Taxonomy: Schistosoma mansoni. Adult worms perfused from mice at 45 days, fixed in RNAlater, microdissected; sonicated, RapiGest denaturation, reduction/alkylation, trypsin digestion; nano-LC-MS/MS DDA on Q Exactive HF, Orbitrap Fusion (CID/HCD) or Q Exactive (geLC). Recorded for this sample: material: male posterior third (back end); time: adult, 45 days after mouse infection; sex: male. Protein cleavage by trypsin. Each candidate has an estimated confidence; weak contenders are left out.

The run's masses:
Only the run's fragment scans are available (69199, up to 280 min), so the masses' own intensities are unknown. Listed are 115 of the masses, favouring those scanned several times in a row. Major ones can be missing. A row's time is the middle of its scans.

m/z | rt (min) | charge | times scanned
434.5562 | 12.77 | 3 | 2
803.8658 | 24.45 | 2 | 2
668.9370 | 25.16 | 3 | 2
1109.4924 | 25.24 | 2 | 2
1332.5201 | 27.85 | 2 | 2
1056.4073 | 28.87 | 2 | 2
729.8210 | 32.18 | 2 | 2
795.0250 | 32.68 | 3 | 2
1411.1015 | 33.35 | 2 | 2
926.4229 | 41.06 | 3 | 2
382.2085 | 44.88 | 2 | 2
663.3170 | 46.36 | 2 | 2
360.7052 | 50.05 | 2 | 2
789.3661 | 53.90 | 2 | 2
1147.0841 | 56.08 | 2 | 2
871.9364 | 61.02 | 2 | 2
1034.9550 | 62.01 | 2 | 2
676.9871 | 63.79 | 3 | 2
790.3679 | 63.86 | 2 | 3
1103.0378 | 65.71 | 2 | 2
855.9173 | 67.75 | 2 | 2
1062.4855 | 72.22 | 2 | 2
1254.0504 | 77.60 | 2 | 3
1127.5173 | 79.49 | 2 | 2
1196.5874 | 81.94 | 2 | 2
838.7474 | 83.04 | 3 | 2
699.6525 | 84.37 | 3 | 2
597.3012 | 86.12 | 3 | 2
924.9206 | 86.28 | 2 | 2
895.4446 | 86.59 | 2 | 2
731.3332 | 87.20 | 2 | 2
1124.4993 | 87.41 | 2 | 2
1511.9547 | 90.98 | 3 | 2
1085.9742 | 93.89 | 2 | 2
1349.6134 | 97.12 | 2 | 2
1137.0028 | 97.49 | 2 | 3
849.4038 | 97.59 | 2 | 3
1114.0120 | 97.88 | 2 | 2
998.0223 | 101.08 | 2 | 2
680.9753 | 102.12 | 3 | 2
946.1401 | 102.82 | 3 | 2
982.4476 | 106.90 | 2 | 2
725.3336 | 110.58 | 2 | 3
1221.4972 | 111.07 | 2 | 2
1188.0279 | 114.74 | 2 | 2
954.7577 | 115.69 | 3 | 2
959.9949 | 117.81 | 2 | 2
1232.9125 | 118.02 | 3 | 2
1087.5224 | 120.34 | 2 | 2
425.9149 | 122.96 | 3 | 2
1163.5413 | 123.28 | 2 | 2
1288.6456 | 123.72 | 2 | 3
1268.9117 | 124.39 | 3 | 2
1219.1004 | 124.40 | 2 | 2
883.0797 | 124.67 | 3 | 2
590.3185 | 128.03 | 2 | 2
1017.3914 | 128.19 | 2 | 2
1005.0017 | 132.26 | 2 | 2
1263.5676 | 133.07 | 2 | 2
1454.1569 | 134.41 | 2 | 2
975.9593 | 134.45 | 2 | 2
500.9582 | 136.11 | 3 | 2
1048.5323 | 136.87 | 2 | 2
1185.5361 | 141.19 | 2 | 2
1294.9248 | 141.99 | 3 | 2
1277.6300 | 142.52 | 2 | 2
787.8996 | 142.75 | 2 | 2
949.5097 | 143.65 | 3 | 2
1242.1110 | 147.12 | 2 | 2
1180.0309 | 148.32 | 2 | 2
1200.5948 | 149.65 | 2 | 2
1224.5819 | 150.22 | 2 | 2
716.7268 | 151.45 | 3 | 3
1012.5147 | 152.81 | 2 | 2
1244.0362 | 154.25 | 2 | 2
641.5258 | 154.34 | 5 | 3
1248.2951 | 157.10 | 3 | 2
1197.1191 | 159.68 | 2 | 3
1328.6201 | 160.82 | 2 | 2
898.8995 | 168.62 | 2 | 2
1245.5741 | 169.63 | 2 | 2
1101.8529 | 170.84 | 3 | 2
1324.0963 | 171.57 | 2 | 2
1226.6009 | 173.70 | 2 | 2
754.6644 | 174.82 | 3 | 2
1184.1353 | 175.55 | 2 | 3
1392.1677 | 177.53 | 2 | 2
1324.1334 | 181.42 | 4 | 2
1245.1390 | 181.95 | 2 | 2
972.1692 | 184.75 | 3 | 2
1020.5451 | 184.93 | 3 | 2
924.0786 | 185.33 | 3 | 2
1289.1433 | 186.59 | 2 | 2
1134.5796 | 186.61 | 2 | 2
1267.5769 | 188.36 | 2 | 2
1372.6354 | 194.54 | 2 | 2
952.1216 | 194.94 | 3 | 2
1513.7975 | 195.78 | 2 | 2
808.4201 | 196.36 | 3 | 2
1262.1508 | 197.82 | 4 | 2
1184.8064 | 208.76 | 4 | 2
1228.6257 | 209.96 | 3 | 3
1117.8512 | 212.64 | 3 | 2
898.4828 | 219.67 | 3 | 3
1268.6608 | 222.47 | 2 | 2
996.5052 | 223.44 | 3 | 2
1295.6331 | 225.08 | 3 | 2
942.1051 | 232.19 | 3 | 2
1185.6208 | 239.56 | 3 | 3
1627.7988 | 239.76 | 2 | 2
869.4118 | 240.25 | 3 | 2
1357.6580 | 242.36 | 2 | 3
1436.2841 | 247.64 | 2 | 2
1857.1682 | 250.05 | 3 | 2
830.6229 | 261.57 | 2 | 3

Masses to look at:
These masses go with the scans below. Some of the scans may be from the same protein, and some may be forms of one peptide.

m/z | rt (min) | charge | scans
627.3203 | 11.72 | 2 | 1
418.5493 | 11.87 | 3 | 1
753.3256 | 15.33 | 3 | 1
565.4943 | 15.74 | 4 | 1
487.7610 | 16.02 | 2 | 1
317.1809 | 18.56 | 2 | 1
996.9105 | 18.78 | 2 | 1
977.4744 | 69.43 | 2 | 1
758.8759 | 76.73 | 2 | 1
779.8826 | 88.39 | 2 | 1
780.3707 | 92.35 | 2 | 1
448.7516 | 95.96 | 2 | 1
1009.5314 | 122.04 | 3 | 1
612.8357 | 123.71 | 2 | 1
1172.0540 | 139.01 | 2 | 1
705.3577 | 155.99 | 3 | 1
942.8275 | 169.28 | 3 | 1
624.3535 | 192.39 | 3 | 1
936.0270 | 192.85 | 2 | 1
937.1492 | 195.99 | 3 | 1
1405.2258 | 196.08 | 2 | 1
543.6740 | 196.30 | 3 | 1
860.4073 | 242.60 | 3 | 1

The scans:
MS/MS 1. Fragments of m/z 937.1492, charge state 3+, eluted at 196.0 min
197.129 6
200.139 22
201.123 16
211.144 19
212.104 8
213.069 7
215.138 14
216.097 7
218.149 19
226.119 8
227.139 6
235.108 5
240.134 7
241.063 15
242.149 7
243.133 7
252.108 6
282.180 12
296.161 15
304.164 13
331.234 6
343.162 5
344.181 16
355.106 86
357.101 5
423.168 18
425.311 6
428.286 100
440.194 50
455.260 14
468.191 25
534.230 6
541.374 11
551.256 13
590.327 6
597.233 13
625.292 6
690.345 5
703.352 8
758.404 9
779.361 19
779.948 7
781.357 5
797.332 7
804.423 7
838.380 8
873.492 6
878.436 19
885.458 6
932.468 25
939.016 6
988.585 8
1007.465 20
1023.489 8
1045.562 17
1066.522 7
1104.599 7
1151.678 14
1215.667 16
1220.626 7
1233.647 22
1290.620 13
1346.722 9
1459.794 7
ID: C[Pyro-carbamidomethyl]PNIEQLNLSSNKIESMDVLIPLAK
Confidence: tentative, 40%
Competing matches: other [tentative, 60%]
Identified fragments:
mz,ion
200.139,y2-H2O
201.123,y2-NH3
213.069,a2
218.149,y2
241.063,b2
282.180,int. PLA
331.234,y3
355.106,b3
428.286,y4
440.194,a4
468.191,b4
541.374,y5
597.233,b5
838.380,b7
1215.667,y11

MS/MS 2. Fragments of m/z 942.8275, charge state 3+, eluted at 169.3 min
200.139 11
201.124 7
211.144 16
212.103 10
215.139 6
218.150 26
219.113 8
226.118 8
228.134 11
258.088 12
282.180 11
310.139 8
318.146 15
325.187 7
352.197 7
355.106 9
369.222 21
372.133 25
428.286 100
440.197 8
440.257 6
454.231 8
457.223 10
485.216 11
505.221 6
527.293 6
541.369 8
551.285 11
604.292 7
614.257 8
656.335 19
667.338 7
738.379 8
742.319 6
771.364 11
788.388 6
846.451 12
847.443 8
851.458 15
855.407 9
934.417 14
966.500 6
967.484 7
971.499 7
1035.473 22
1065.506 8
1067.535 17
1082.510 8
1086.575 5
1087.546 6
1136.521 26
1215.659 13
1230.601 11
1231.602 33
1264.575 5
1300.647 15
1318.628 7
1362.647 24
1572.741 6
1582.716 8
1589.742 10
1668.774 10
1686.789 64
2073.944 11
ID: C[Carbamidomethyl]PNIEQLNLSSNKIESMDVLIPLAK
Confidence: confident, 99%
Competing matches: none close
Identified fragments:
mz,ion
200.139,y2-H2O
201.124,y2-NH3
218.150,y2
258.088,b2
282.180,int. PLA
325.187,int. PNI
355.106,b3-NH3
372.133,b3
428.286,y4
454.231,int. PNIE
457.223,a4
485.216,b4
541.369,y5
614.257,b5
742.319,b6
855.407,b7
1065.506,b9-NH3
1082.510,b9
1215.659,y11
2073.944,b18

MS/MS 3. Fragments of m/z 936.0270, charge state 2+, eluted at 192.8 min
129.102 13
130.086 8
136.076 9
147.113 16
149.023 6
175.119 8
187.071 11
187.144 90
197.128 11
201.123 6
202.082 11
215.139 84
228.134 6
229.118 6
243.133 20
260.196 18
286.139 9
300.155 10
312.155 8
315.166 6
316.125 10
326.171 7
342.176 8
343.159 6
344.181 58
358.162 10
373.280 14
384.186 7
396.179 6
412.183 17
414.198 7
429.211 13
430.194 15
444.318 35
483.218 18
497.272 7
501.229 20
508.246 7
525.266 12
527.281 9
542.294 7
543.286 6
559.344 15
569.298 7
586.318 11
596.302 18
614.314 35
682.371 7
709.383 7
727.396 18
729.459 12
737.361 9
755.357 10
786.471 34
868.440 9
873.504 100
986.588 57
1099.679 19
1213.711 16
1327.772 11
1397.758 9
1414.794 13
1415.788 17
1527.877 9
ID: TLELSNNLISGGLDALLK
Confidence: confident, 99%
Competing matches: none close
Identified fragments:
mz,ion
129.102,y1-H2O
130.086,y1-NH3
147.113,y1
187.071,int. DA
187.144,a2
197.128,b2-H2O
201.123,int. LS
202.082,int. SN
215.139,b2
228.134,int. NL
229.118,int. LD
243.133,int. LE
260.196,y2
286.139,int. GLD
300.155,int. LDA
315.166,int. LSN
316.125,int. SNN
326.171,b3-H2O
342.176,int. NNL
343.159,int. GGLD
344.181,b3
373.280,y3
429.211,int. LSNN
444.318,y4
559.344,y5
755.357,b7-NH3
786.471,y8
868.440,b8-NH3
873.504,y9
986.588,y10
1099.679,y11
1213.711,y12
1397.758,y14-NH3
1414.794,y14
1415.788,y14 isotope
1527.877,y15

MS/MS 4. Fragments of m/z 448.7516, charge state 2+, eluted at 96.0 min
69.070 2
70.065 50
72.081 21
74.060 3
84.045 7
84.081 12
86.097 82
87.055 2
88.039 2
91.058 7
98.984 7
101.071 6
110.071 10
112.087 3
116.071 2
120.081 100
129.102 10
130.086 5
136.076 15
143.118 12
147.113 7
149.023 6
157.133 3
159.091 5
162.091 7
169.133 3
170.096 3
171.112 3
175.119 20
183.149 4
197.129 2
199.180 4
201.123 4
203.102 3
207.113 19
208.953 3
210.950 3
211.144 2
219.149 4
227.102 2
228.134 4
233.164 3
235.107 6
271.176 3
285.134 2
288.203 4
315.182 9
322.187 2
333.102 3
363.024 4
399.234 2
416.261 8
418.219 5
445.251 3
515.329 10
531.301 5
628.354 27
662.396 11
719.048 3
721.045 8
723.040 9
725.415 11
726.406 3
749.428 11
ID: FSFVQLR
Confidence: confident, 99%
Competing matches: none close
Identified fragments:
mz,ion
72.081,immonium V
84.045,immonium Q-NH3
86.097,immonium L/I
101.071,immonium Q
112.087,immonium R-NH3
120.081,immonium F
175.119,y1
207.113,a2
228.134,int. VQ
235.107,b2
271.176,y2-NH3
288.203,y2
399.234,y3-NH3
416.261,y3
515.329,y4
662.396,y5
749.428,y6

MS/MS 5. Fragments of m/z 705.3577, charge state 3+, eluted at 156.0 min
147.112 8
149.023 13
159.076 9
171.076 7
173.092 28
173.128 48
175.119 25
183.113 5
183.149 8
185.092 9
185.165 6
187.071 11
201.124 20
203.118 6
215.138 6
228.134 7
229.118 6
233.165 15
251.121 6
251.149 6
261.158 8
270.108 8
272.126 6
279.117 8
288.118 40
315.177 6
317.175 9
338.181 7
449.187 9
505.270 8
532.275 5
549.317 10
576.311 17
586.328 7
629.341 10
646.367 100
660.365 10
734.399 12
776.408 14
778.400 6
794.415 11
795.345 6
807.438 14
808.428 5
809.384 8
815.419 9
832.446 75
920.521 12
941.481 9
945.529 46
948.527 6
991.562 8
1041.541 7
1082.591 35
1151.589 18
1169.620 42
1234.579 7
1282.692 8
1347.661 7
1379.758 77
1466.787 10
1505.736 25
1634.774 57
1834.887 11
ID: TADASTTSPLSHLWPGFGLR
Confidence: confident, 99%
Competing matches: none close
Identified fragments:
mz,ion
159.076,int. AS
173.092,b2
173.128,int. LS-CO
175.119,y1
183.113,int. LS-H2O
185.092,int. SP
187.071,int. AD
201.124,int. LS
251.149,int. HL
270.108,b3-H2O
288.118,b3
315.177,y6-NH3 2+
338.181,int. LSH
549.317,y5
576.311,y10-H2O 2+
629.341,y6-NH3
646.367,y6
734.399,int. PLSHLW
815.419,y7-NH3
832.446,y7
945.529,y8
1082.591,y9
1169.620,y10
1379.758,y12
1466.787,y13

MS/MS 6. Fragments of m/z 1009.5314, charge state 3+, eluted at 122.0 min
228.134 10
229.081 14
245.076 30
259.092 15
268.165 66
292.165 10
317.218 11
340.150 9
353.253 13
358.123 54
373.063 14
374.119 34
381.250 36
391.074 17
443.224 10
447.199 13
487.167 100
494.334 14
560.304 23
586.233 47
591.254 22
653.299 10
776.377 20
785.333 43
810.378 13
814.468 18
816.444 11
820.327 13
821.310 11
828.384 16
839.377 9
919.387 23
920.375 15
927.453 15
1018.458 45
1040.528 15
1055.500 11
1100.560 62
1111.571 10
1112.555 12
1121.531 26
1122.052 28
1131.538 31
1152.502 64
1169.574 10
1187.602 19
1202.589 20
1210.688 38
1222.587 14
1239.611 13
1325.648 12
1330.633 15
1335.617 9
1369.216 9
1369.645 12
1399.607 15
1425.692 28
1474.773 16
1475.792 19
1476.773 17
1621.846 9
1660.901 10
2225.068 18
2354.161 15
ID: YKPAVLLGGSQLSSSITHSPNLTDNEIGK
Confidence: fairly confident, 90%
Competing matches: none close
Identified fragments:
mz,ion
228.134,int. LGG
268.165,int. PAV
292.165,b2
317.218,y3
381.250,int. PAVL
443.224,b4-NH3
494.334,int. PAVLL
560.304,y5
776.377,y7
1100.560,y10
1112.555,y22-H2O 2+
1169.574,y11-H2O
1187.602,y11
1210.688,b12-NH3
1425.692,y13
2225.068,y22-NH3

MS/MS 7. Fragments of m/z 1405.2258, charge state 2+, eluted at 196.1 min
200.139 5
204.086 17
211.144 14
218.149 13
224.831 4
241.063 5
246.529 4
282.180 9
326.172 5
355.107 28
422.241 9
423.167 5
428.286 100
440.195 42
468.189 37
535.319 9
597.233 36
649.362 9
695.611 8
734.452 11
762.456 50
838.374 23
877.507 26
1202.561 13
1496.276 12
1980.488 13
ID: C[Pyro-carbamidomethyl]PNIEQLNLSSNKIESMDVLIPLAK
Confidence: tentative, 40%
Competing matches: other [tentative, 60%]
Identified fragments:
mz,ion
200.139,y2-H2O
211.144,int. IP
218.149,y2
241.063,b2
282.180,int. PLA
355.107,b3
428.286,y4
440.195,a4
468.189,b4
597.233,b5
838.374,b7

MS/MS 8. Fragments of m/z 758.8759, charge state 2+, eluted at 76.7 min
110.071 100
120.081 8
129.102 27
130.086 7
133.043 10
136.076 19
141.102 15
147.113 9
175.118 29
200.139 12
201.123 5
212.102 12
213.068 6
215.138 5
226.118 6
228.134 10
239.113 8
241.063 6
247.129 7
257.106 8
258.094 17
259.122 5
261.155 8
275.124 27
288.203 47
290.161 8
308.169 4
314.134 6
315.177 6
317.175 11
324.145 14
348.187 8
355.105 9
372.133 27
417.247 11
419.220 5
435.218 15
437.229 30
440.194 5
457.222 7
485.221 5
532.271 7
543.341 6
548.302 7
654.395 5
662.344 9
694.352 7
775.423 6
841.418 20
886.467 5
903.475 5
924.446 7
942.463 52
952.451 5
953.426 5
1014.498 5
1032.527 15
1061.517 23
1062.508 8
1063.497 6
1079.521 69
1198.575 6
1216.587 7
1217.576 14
ID: C[Carbamidomethyl]PNIEQLNLSSNK
Confidence: confident, 99%
Competing matches: none close
Identified fragments:
mz,ion
129.102,y1-H2O
130.086,y1-NH3
133.043,a1
147.113,y1
261.155,y2
348.187,y3
355.105,b3-NH3
372.133,b3
435.218,y4
457.222,a4
485.221,b4
548.302,y5
662.344,y6
775.423,y7
886.467,y8-NH3
1032.527,y9

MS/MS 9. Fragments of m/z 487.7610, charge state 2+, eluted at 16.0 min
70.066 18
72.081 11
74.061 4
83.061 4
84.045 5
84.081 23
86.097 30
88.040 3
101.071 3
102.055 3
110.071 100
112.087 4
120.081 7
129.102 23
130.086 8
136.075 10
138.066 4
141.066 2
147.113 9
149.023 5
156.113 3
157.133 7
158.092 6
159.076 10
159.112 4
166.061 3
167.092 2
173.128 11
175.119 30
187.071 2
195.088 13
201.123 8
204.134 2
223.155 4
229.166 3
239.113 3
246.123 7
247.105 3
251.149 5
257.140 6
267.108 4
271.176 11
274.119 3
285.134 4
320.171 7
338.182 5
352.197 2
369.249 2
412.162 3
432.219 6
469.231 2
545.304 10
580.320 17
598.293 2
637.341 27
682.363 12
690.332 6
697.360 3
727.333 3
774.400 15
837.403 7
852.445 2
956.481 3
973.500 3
ID: SLHGPGGPPR
Confidence: fairly confident, 90%
Competing matches: none close
Identified fragments:
mz,ion
70.066,immonium P
86.097,immonium L/I
110.071,immonium H
112.087,immonium R-NH3
158.092,y1-NH3
167.092,int. HG-CO
173.128,a2
175.119,y1
195.088,int. HG
201.123,b2
223.155,int. LH-CO
251.149,int. LH
320.171,b3-H2O
338.182,b3
352.197,y3-NH3
580.320,y6
637.341,y7
774.400,y8

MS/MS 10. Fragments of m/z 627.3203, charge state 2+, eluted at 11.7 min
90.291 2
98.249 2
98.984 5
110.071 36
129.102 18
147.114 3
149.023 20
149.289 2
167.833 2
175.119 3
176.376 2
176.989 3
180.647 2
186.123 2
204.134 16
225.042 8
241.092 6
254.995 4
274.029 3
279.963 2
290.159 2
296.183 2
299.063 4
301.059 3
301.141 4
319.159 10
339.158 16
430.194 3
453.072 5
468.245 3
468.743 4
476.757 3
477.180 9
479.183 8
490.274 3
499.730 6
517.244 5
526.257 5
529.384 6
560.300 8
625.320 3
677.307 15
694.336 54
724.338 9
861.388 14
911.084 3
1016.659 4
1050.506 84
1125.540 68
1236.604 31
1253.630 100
ID: RRHEDIQDGK
Confidence: fairly confident, 90%
Competing matches: none close
Identified fragments:
mz,ion
110.071,immonium H
129.102,y1-H2O
147.114,y1
186.123,y2-H2O
204.134,y2
296.183,b2-NH3
319.159,y3
339.158,b5-NH3 2+
430.194,y4-NH3
468.245,b7 2+
517.244,b8-NH3 2+
560.300,y5
677.307,b5-NH3
694.336,b5
1050.506,b8
1253.630,p

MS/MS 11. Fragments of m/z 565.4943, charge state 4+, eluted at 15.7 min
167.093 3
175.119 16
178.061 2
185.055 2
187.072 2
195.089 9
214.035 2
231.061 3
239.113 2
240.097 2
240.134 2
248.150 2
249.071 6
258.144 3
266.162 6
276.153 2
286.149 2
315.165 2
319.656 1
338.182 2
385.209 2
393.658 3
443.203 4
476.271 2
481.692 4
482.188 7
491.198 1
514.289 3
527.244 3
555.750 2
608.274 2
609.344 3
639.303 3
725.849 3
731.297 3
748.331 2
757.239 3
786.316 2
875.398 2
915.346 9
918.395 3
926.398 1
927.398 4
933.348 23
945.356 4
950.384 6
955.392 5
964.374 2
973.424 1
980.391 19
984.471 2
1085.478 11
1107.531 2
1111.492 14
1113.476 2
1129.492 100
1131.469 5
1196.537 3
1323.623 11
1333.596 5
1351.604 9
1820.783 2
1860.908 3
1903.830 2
ID: HKHTEDHVETHVEN[Deamidated]GSTADD
Confidence: fairly confident, 85%
Competing matches: other [doubtful, 15%]
Identified fragments:
mz,ion
231.061,y2-H2O
248.150,b2-H2O
249.071,y2
266.162,b2
385.209,b3-H2O
443.203,b7 2+
527.244,b13 3+
725.849,b12 2+
731.297,b6-NH3
748.331,b6
984.471,b8
1196.537,b10-H2O
1323.623,a11
1333.596,b11-H2O
1351.604,b11
1820.783,b16-H2O

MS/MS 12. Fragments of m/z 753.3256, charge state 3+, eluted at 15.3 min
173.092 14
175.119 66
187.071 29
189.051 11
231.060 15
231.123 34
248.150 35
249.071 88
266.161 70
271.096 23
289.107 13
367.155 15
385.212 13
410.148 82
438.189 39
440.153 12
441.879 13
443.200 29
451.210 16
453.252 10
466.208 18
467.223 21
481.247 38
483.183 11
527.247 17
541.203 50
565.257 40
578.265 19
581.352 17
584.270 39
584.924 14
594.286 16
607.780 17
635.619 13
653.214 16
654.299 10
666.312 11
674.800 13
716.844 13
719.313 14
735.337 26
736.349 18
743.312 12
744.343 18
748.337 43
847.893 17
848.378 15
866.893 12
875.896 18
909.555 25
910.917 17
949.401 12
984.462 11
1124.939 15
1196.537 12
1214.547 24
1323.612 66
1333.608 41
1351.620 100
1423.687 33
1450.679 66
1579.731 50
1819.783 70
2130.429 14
Compared with scan 11, the neutral mass is about 0.99 Da lighter. The peaks in common include that scan's b2, b6, b7 2+, b8, b11 and y2.
ID: HKHTEDHVETHVENGSTADD
Confidence: confident, 99%
Competing matches: none close
Identified fragments:
mz,ion
173.092,int. TA
187.071,int. AD
231.060,y2-H2O
248.150,b2-H2O
249.071,y2
266.161,b2
385.212,b3-H2O
443.200,b7 2+
467.223,int. HVET
483.183,int. HTED
607.780,b10 2+
716.844,b12-H2O 2+
748.337,b6
866.893,b15-H2O 2+
875.896,b15 2+
984.462,b8
1196.537,b10-H2O
1214.547,b10
1323.612,a11
1333.608,b11-H2O
1351.620,b11
1450.679,b12
1579.731,b13

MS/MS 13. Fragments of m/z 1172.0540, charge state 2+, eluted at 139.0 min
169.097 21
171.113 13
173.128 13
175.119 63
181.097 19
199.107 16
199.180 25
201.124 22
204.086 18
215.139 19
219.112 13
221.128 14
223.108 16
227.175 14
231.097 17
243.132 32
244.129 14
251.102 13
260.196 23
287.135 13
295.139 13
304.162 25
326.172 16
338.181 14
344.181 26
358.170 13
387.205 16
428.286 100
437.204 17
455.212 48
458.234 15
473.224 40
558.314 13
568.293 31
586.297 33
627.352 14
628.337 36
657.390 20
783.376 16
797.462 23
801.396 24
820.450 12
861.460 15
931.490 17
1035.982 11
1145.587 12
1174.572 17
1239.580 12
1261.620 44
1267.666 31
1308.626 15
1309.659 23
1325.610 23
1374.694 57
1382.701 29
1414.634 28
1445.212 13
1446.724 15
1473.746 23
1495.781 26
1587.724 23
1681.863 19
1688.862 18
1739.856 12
ID: SIWANNADYC[Carbamidomethyl]SLQYAGTPALK
Confidence: fairly confident, 90%
Competing matches: none close
Identified fragments:
mz,ion
173.128,a2
201.124,b2
260.196,y2
387.205,b3
428.286,y4
458.234,b4
657.390,y7
820.450,y8
931.490,y9-NH3

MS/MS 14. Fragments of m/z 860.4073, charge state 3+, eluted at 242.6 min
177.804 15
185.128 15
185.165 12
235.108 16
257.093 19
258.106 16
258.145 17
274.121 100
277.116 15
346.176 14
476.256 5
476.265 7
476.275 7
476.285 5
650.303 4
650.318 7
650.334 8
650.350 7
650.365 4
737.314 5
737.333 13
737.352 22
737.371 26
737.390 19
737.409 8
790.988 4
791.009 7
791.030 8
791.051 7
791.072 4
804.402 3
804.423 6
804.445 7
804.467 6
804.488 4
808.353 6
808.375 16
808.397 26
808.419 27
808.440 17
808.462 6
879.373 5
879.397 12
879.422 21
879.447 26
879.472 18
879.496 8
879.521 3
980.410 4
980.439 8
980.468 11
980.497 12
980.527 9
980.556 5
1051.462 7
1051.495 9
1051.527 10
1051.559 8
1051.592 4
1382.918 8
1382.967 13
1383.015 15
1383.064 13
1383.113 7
ID: not identified

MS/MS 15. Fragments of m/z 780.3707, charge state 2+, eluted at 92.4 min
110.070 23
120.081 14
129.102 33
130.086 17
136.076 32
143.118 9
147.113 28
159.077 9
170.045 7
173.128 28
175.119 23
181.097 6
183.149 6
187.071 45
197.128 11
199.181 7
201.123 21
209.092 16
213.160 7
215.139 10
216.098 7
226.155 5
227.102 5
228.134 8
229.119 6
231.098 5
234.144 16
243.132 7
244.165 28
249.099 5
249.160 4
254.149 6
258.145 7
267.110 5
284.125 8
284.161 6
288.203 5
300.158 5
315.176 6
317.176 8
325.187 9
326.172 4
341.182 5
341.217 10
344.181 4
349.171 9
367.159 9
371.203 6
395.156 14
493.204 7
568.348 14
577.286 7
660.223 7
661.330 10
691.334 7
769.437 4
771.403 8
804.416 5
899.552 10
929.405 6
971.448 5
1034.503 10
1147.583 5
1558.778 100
ID: EPGEITELNLDN[Deamidated]SK
Confidence: confident, 99%
Competing matches: none close
Identified fragments:
mz,ion
129.102,y1-H2O
130.086,y1-NH3
147.113,y1
209.092,b2-H2O
227.102,b2
234.144,y2
284.125,b3
349.171,y3
395.156,b4-H2O
577.286,y5
691.334,y6
804.416,y7
1034.503,y9
1147.583,y10

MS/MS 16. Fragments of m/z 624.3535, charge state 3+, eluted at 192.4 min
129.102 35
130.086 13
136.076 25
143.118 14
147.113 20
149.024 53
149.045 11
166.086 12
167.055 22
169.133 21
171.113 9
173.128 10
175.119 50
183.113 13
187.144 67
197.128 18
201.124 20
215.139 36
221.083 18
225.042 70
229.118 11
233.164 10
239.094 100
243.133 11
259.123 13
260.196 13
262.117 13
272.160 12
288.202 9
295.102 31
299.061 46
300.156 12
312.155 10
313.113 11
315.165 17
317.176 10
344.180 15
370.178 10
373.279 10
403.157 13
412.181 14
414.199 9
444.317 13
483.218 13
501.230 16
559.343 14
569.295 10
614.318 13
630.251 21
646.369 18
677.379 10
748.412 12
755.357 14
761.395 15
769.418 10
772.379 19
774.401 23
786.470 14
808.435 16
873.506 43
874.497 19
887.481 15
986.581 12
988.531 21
Same neutral mass as scan 3, at another charge and at about the same time. The peaks in common include scan 3's y1, y2, y3, y4, y5, y8, y9 and y10.
ID: TLELSNNLISGGLDALLK
Confidence: confident, 99%
Competing matches: none close
Identified fragments:
mz,ion
129.102,y1-H2O
130.086,y1-NH3
147.113,y1
187.144,y3 2+
197.128,b2-H2O
215.139,b2
260.196,y2
300.156,int. LDA
315.165,int. LSN
344.180,b3
373.279,y3
444.317,y4
559.343,y5
755.357,b7-NH3
772.379,b7
786.470,y8
873.506,y9
986.581,y10

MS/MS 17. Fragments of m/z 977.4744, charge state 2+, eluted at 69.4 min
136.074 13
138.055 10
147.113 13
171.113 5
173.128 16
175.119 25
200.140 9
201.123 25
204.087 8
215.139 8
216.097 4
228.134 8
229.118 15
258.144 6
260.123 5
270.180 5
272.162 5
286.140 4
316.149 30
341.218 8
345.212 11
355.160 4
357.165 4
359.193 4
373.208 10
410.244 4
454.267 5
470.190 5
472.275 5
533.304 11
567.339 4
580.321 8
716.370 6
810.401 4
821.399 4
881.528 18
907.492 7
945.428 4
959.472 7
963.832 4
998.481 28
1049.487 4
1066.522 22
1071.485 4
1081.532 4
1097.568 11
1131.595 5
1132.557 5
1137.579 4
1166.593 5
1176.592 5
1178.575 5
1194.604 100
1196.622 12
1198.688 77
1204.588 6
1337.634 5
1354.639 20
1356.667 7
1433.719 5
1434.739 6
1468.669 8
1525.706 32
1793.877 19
ID: SLDLGNC[Carbamidomethyl]PVTSTENYRK
Confidence: confident, 99%
Competing matches: none close
Identified fragments:
mz,ion
136.074,immonium Y
147.113,y1
171.113,int. LG
173.128,a2
201.123,b2
229.118,int. LD
286.140,int. DLG
316.149,b3
580.321,y4
810.401,y6
998.481,y8
1097.568,y9
1176.592,y10-H2O
1194.604,y10
1337.634,y11-NH3
1354.639,y11
1468.669,y12
1525.706,y13

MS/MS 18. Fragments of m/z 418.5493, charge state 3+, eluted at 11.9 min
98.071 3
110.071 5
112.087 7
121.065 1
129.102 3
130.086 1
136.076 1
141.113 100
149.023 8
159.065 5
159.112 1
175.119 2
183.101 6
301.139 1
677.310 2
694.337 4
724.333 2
ID: RRHEDIQDGK
Confidence: tentative, 60%
Competing matches: other [tentative, 40%]
Identified fragments:
mz,ion
110.071,immonium H
112.087,immonium R-NH3
129.102,y1-H2O
130.086,y1-NH3
677.310,b5-NH3
694.337,b5

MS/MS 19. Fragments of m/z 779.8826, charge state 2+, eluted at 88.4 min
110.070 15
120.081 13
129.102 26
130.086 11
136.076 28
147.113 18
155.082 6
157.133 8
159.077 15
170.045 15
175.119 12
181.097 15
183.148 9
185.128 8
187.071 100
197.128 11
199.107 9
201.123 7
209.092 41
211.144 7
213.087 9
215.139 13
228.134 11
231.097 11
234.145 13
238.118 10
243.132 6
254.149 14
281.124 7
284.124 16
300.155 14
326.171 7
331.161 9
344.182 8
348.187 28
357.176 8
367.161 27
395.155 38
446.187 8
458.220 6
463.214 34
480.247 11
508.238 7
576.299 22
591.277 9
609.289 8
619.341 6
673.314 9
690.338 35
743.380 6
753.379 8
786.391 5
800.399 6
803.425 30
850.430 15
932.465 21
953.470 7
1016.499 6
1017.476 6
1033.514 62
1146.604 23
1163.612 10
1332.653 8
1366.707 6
Compared with scan 15, this peptide measures about 0.98 Da lighter. Recurring here: that scan's b3, y1 and y2. Moved by the same mass: scan 15's y3 to 348.187, y5 to 576.299, y7 to 803.425, y9 to 1033.514, y10 to 1146.604.
ID: EPGEITELNLDNSK
Confidence: confident, 99%
Competing matches: none close
Identified fragments:
mz,ion
129.102,y1-H2O
130.086,y1-NH3
147.113,y1
155.082,int. PG
159.077,int. GE-CO
187.071,int. GE
197.128,int. IT-H2O
199.107,a2
209.092,b2-H2O
213.087,int. TE-H2O
215.139,int. IT
228.134,int. LN
231.097,int. TE
234.145,y2
243.132,int. EI
284.124,b3
300.155,int. GEI
326.171,int. EIT-H2O
331.161,y3-NH3
344.182,int. EIT
348.187,y3
357.176,int. ELN
395.155,b4-H2O
446.187,y4-NH3
458.220,y8-NH3 2+
463.214,y4
508.238,b5-H2O
576.299,y5
609.289,b6-H2O
673.314,y6-NH3
690.338,y6
786.391,y7-NH3
803.425,y7
932.465,y8
1033.514,y9
1146.604,y10
1332.653,y12

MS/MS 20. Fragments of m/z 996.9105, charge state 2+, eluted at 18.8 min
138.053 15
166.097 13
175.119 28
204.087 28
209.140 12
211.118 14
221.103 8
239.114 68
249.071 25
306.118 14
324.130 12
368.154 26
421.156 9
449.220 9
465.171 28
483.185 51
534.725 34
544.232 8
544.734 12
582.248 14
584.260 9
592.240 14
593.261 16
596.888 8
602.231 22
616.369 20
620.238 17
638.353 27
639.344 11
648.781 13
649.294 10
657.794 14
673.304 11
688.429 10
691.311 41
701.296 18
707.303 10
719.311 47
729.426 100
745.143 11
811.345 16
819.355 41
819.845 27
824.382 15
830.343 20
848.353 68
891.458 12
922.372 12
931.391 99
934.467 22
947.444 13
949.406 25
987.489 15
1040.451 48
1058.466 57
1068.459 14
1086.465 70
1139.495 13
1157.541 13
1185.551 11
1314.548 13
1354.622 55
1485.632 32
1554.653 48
Against scan 12, the neutral mass is about 265.15 Da lighter. Recurring here: that scan's y2. Moved by the same mass: that scan's b6 to 483.185 (b4 here), b8 to 719.311 (b6 here), b10 to 949.406 (b8 here), b11 to 1086.465 (b9 here), b12 to 1185.551 (b10 here).
ID: HTEDHVETHVENGSTADD
Confidence: confident, 99%
Competing matches: none close
Identified fragments:
mz,ion
211.118,a2
221.103,b2-H2O
239.114,b2
249.071,y2
368.154,b3
421.156,y4
465.171,b4-H2O
483.185,b4
534.725,b9-H2O 2+
584.260,b10-H2O 2+
593.261,b10 2+
602.231,b5-H2O
620.238,b5
648.781,b11-H2O 2+
657.794,b11 2+
691.311,a6
701.296,b6-H2O
719.311,b6
830.343,b7-H2O
848.353,b7
931.391,b8-H2O
949.406,b8
1058.466,a9
1068.459,b9-H2O
1086.465,b9
1157.541,a10
1185.551,b10
1314.548,b11
1485.632,b13
1554.653,b14-H2O

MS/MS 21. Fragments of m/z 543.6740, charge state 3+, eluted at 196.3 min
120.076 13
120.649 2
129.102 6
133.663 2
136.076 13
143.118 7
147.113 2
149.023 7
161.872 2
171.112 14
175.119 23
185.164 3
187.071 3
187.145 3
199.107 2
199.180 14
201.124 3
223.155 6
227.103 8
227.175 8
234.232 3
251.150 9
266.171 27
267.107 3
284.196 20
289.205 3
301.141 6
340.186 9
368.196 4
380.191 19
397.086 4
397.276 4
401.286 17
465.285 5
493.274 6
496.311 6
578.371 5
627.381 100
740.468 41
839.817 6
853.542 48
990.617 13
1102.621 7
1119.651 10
ID: LGILLEHLIPELLR
Confidence: confident, 99%
Competing matches: none close
Identified fragments:
mz,ion
143.118,a2
171.112,b2
175.119,y1
199.107,int. PE-CO
199.180,int. IL-CO
223.155,int. HL-CO
227.103,int. PE
227.175,int. IL
251.150,int. HL
267.107,int. EH
284.196,b3
340.186,int. IPE
380.191,int. LEH
397.276,b4
401.286,y3
493.274,int. LLEH
627.381,y5
740.468,y6
853.542,y7
990.617,y8
1102.621,y9-NH3
1119.651,y9

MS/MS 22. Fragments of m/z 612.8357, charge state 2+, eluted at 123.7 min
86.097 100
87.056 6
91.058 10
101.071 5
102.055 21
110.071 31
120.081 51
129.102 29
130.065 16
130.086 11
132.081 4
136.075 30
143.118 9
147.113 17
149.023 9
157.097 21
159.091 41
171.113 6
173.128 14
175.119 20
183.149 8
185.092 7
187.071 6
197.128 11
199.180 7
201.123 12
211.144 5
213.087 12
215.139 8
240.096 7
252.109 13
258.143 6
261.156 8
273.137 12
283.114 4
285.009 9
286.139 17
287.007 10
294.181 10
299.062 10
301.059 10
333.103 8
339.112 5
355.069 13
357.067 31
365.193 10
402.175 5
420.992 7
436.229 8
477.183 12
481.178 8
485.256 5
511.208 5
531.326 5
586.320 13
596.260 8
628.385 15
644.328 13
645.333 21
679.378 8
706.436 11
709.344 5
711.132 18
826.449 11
ID: VGEIFGNTIFK
Confidence: confident, 99%
Competing matches: none close
Identified fragments:
mz,ion
86.097,immonium L/I
87.056,immonium N
102.055,immonium E
120.081,immonium F
129.102,a2
130.086,y1-NH3
147.113,y1
157.097,b2
258.143,a3
286.139,b3
294.181,y2
679.378,y6
826.449,y7
Likely interfering peptide: NHLAC[Carbamidomethyl]IWEIDPDINK, 3+, precursor 613.30. Ions: b2 252.109, y2 261.156, b3 365.193, b4 436.229, y5 586.320, b5 596.260, b6 709.344

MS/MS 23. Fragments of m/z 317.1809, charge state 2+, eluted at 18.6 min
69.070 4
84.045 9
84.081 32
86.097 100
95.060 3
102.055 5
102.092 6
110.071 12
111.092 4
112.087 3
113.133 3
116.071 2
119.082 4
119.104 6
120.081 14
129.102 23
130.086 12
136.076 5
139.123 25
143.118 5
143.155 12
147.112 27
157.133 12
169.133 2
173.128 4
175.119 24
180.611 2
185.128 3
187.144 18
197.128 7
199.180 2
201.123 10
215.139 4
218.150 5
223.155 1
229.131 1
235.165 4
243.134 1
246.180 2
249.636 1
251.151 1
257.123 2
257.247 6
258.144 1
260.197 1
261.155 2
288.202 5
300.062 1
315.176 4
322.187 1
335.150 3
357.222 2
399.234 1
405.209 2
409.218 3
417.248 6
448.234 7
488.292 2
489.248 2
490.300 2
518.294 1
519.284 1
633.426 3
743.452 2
ID: unknown

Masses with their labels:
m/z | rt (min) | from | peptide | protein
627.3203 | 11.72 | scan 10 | RRHEDIQDGK | SMV0119
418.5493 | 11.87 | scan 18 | RRHEDIQDGK (uncertain) | SMV0119, if the peptide is right
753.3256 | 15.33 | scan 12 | HKHTEDHVETHVENGSTADD | SMV0119
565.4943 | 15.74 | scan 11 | HKHTEDHVETHVEN[Deamidated]GSTADD | SMV0119
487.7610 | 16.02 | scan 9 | SLHGPGGPPR | Phosphatidylinositol-3-phosphatase SAC1 (G4VJY4)
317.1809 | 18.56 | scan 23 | unknown | -
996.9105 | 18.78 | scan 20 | HTEDHVETHVENGSTADD | SMV0119
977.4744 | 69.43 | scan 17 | SLDLGNC[Carbamidomethyl]PVTSTENYRK | SMV0119
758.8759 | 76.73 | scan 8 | C[Carbamidomethyl]PNIEQLNLSSNK | SMV0119
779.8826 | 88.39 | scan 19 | EPGEITELNLDNSK | SMV0119
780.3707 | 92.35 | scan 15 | EPGEITELNLDN[Deamidated]SK | SMV0119
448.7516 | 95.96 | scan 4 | FSFVQLR | Phosphatidylinositol-3-phosphatase SAC1 (G4VJY4)
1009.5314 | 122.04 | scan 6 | YKPAVLLGGSQLSSSITHSPNLTDNEIGK | Phosphatidylinositol-3-phosphatase SAC1 (G4VJY4)
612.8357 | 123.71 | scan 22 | VGEIFGNTIFK | Phosphatidylinositol-3-phosphatase SAC1 (G4VJY4)
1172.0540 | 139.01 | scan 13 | SIWANNADYC[Carbamidomethyl]SLQYAGTPALK | Phosphatidylinositol-3-phosphatase SAC1 (G4VJY4)
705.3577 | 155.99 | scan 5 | TADASTTSPLSHLWPGFGLR | Phosphatidylinositol-3-phosphatase SAC1 (G4VJY4)
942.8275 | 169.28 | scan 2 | C[Carbamidomethyl]PNIEQLNLSSNKIESMDVLIPLAK | SMV0119
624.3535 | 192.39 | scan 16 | TLELSNNLISGGLDALLK | SMV0119
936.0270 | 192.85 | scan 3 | TLELSNNLISGGLDALLK | SMV0119
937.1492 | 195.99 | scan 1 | C[Pyro-carbamidomethyl]PNIEQLNLSSNKIESMDVLIPLAK (only a guess) | SMV0119, if the peptide is right
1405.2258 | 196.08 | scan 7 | C[Pyro-carbamidomethyl]PNIEQLNLSSNKIESMDVLIPLAK (only a guess) | SMV0119, if the peptide is right
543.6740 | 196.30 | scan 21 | LGILLEHLIPELLR | Phosphatidylinositol-3-phosphatase SAC1 (G4VJY4)
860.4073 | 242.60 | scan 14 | unknown | -

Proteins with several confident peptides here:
- Scans 2, 3, 8, 10, 11, 12, 15, 16, 17, 19 and 20: 8 peptides of Acidic leucine-rich nuclear phosphoprotein 32-related protein (SMV0119, Q86QS6). These scans cover residues 15-28, 66-108, 114-130, 235-244 and 256-275 of its 275 residues. Scans 1, 7 and 18 may belong here too.
- Scans 4, 5, 6, 9, 13, 21 and 22: 7 peptides of Phosphatidylinositol-3-phosphatase SAC1 (G4VJY4). These scans cover residues 77-87, 266-272, 287-315, 391-404, 466-485, 488-508 and 565-574 of its 648 residues.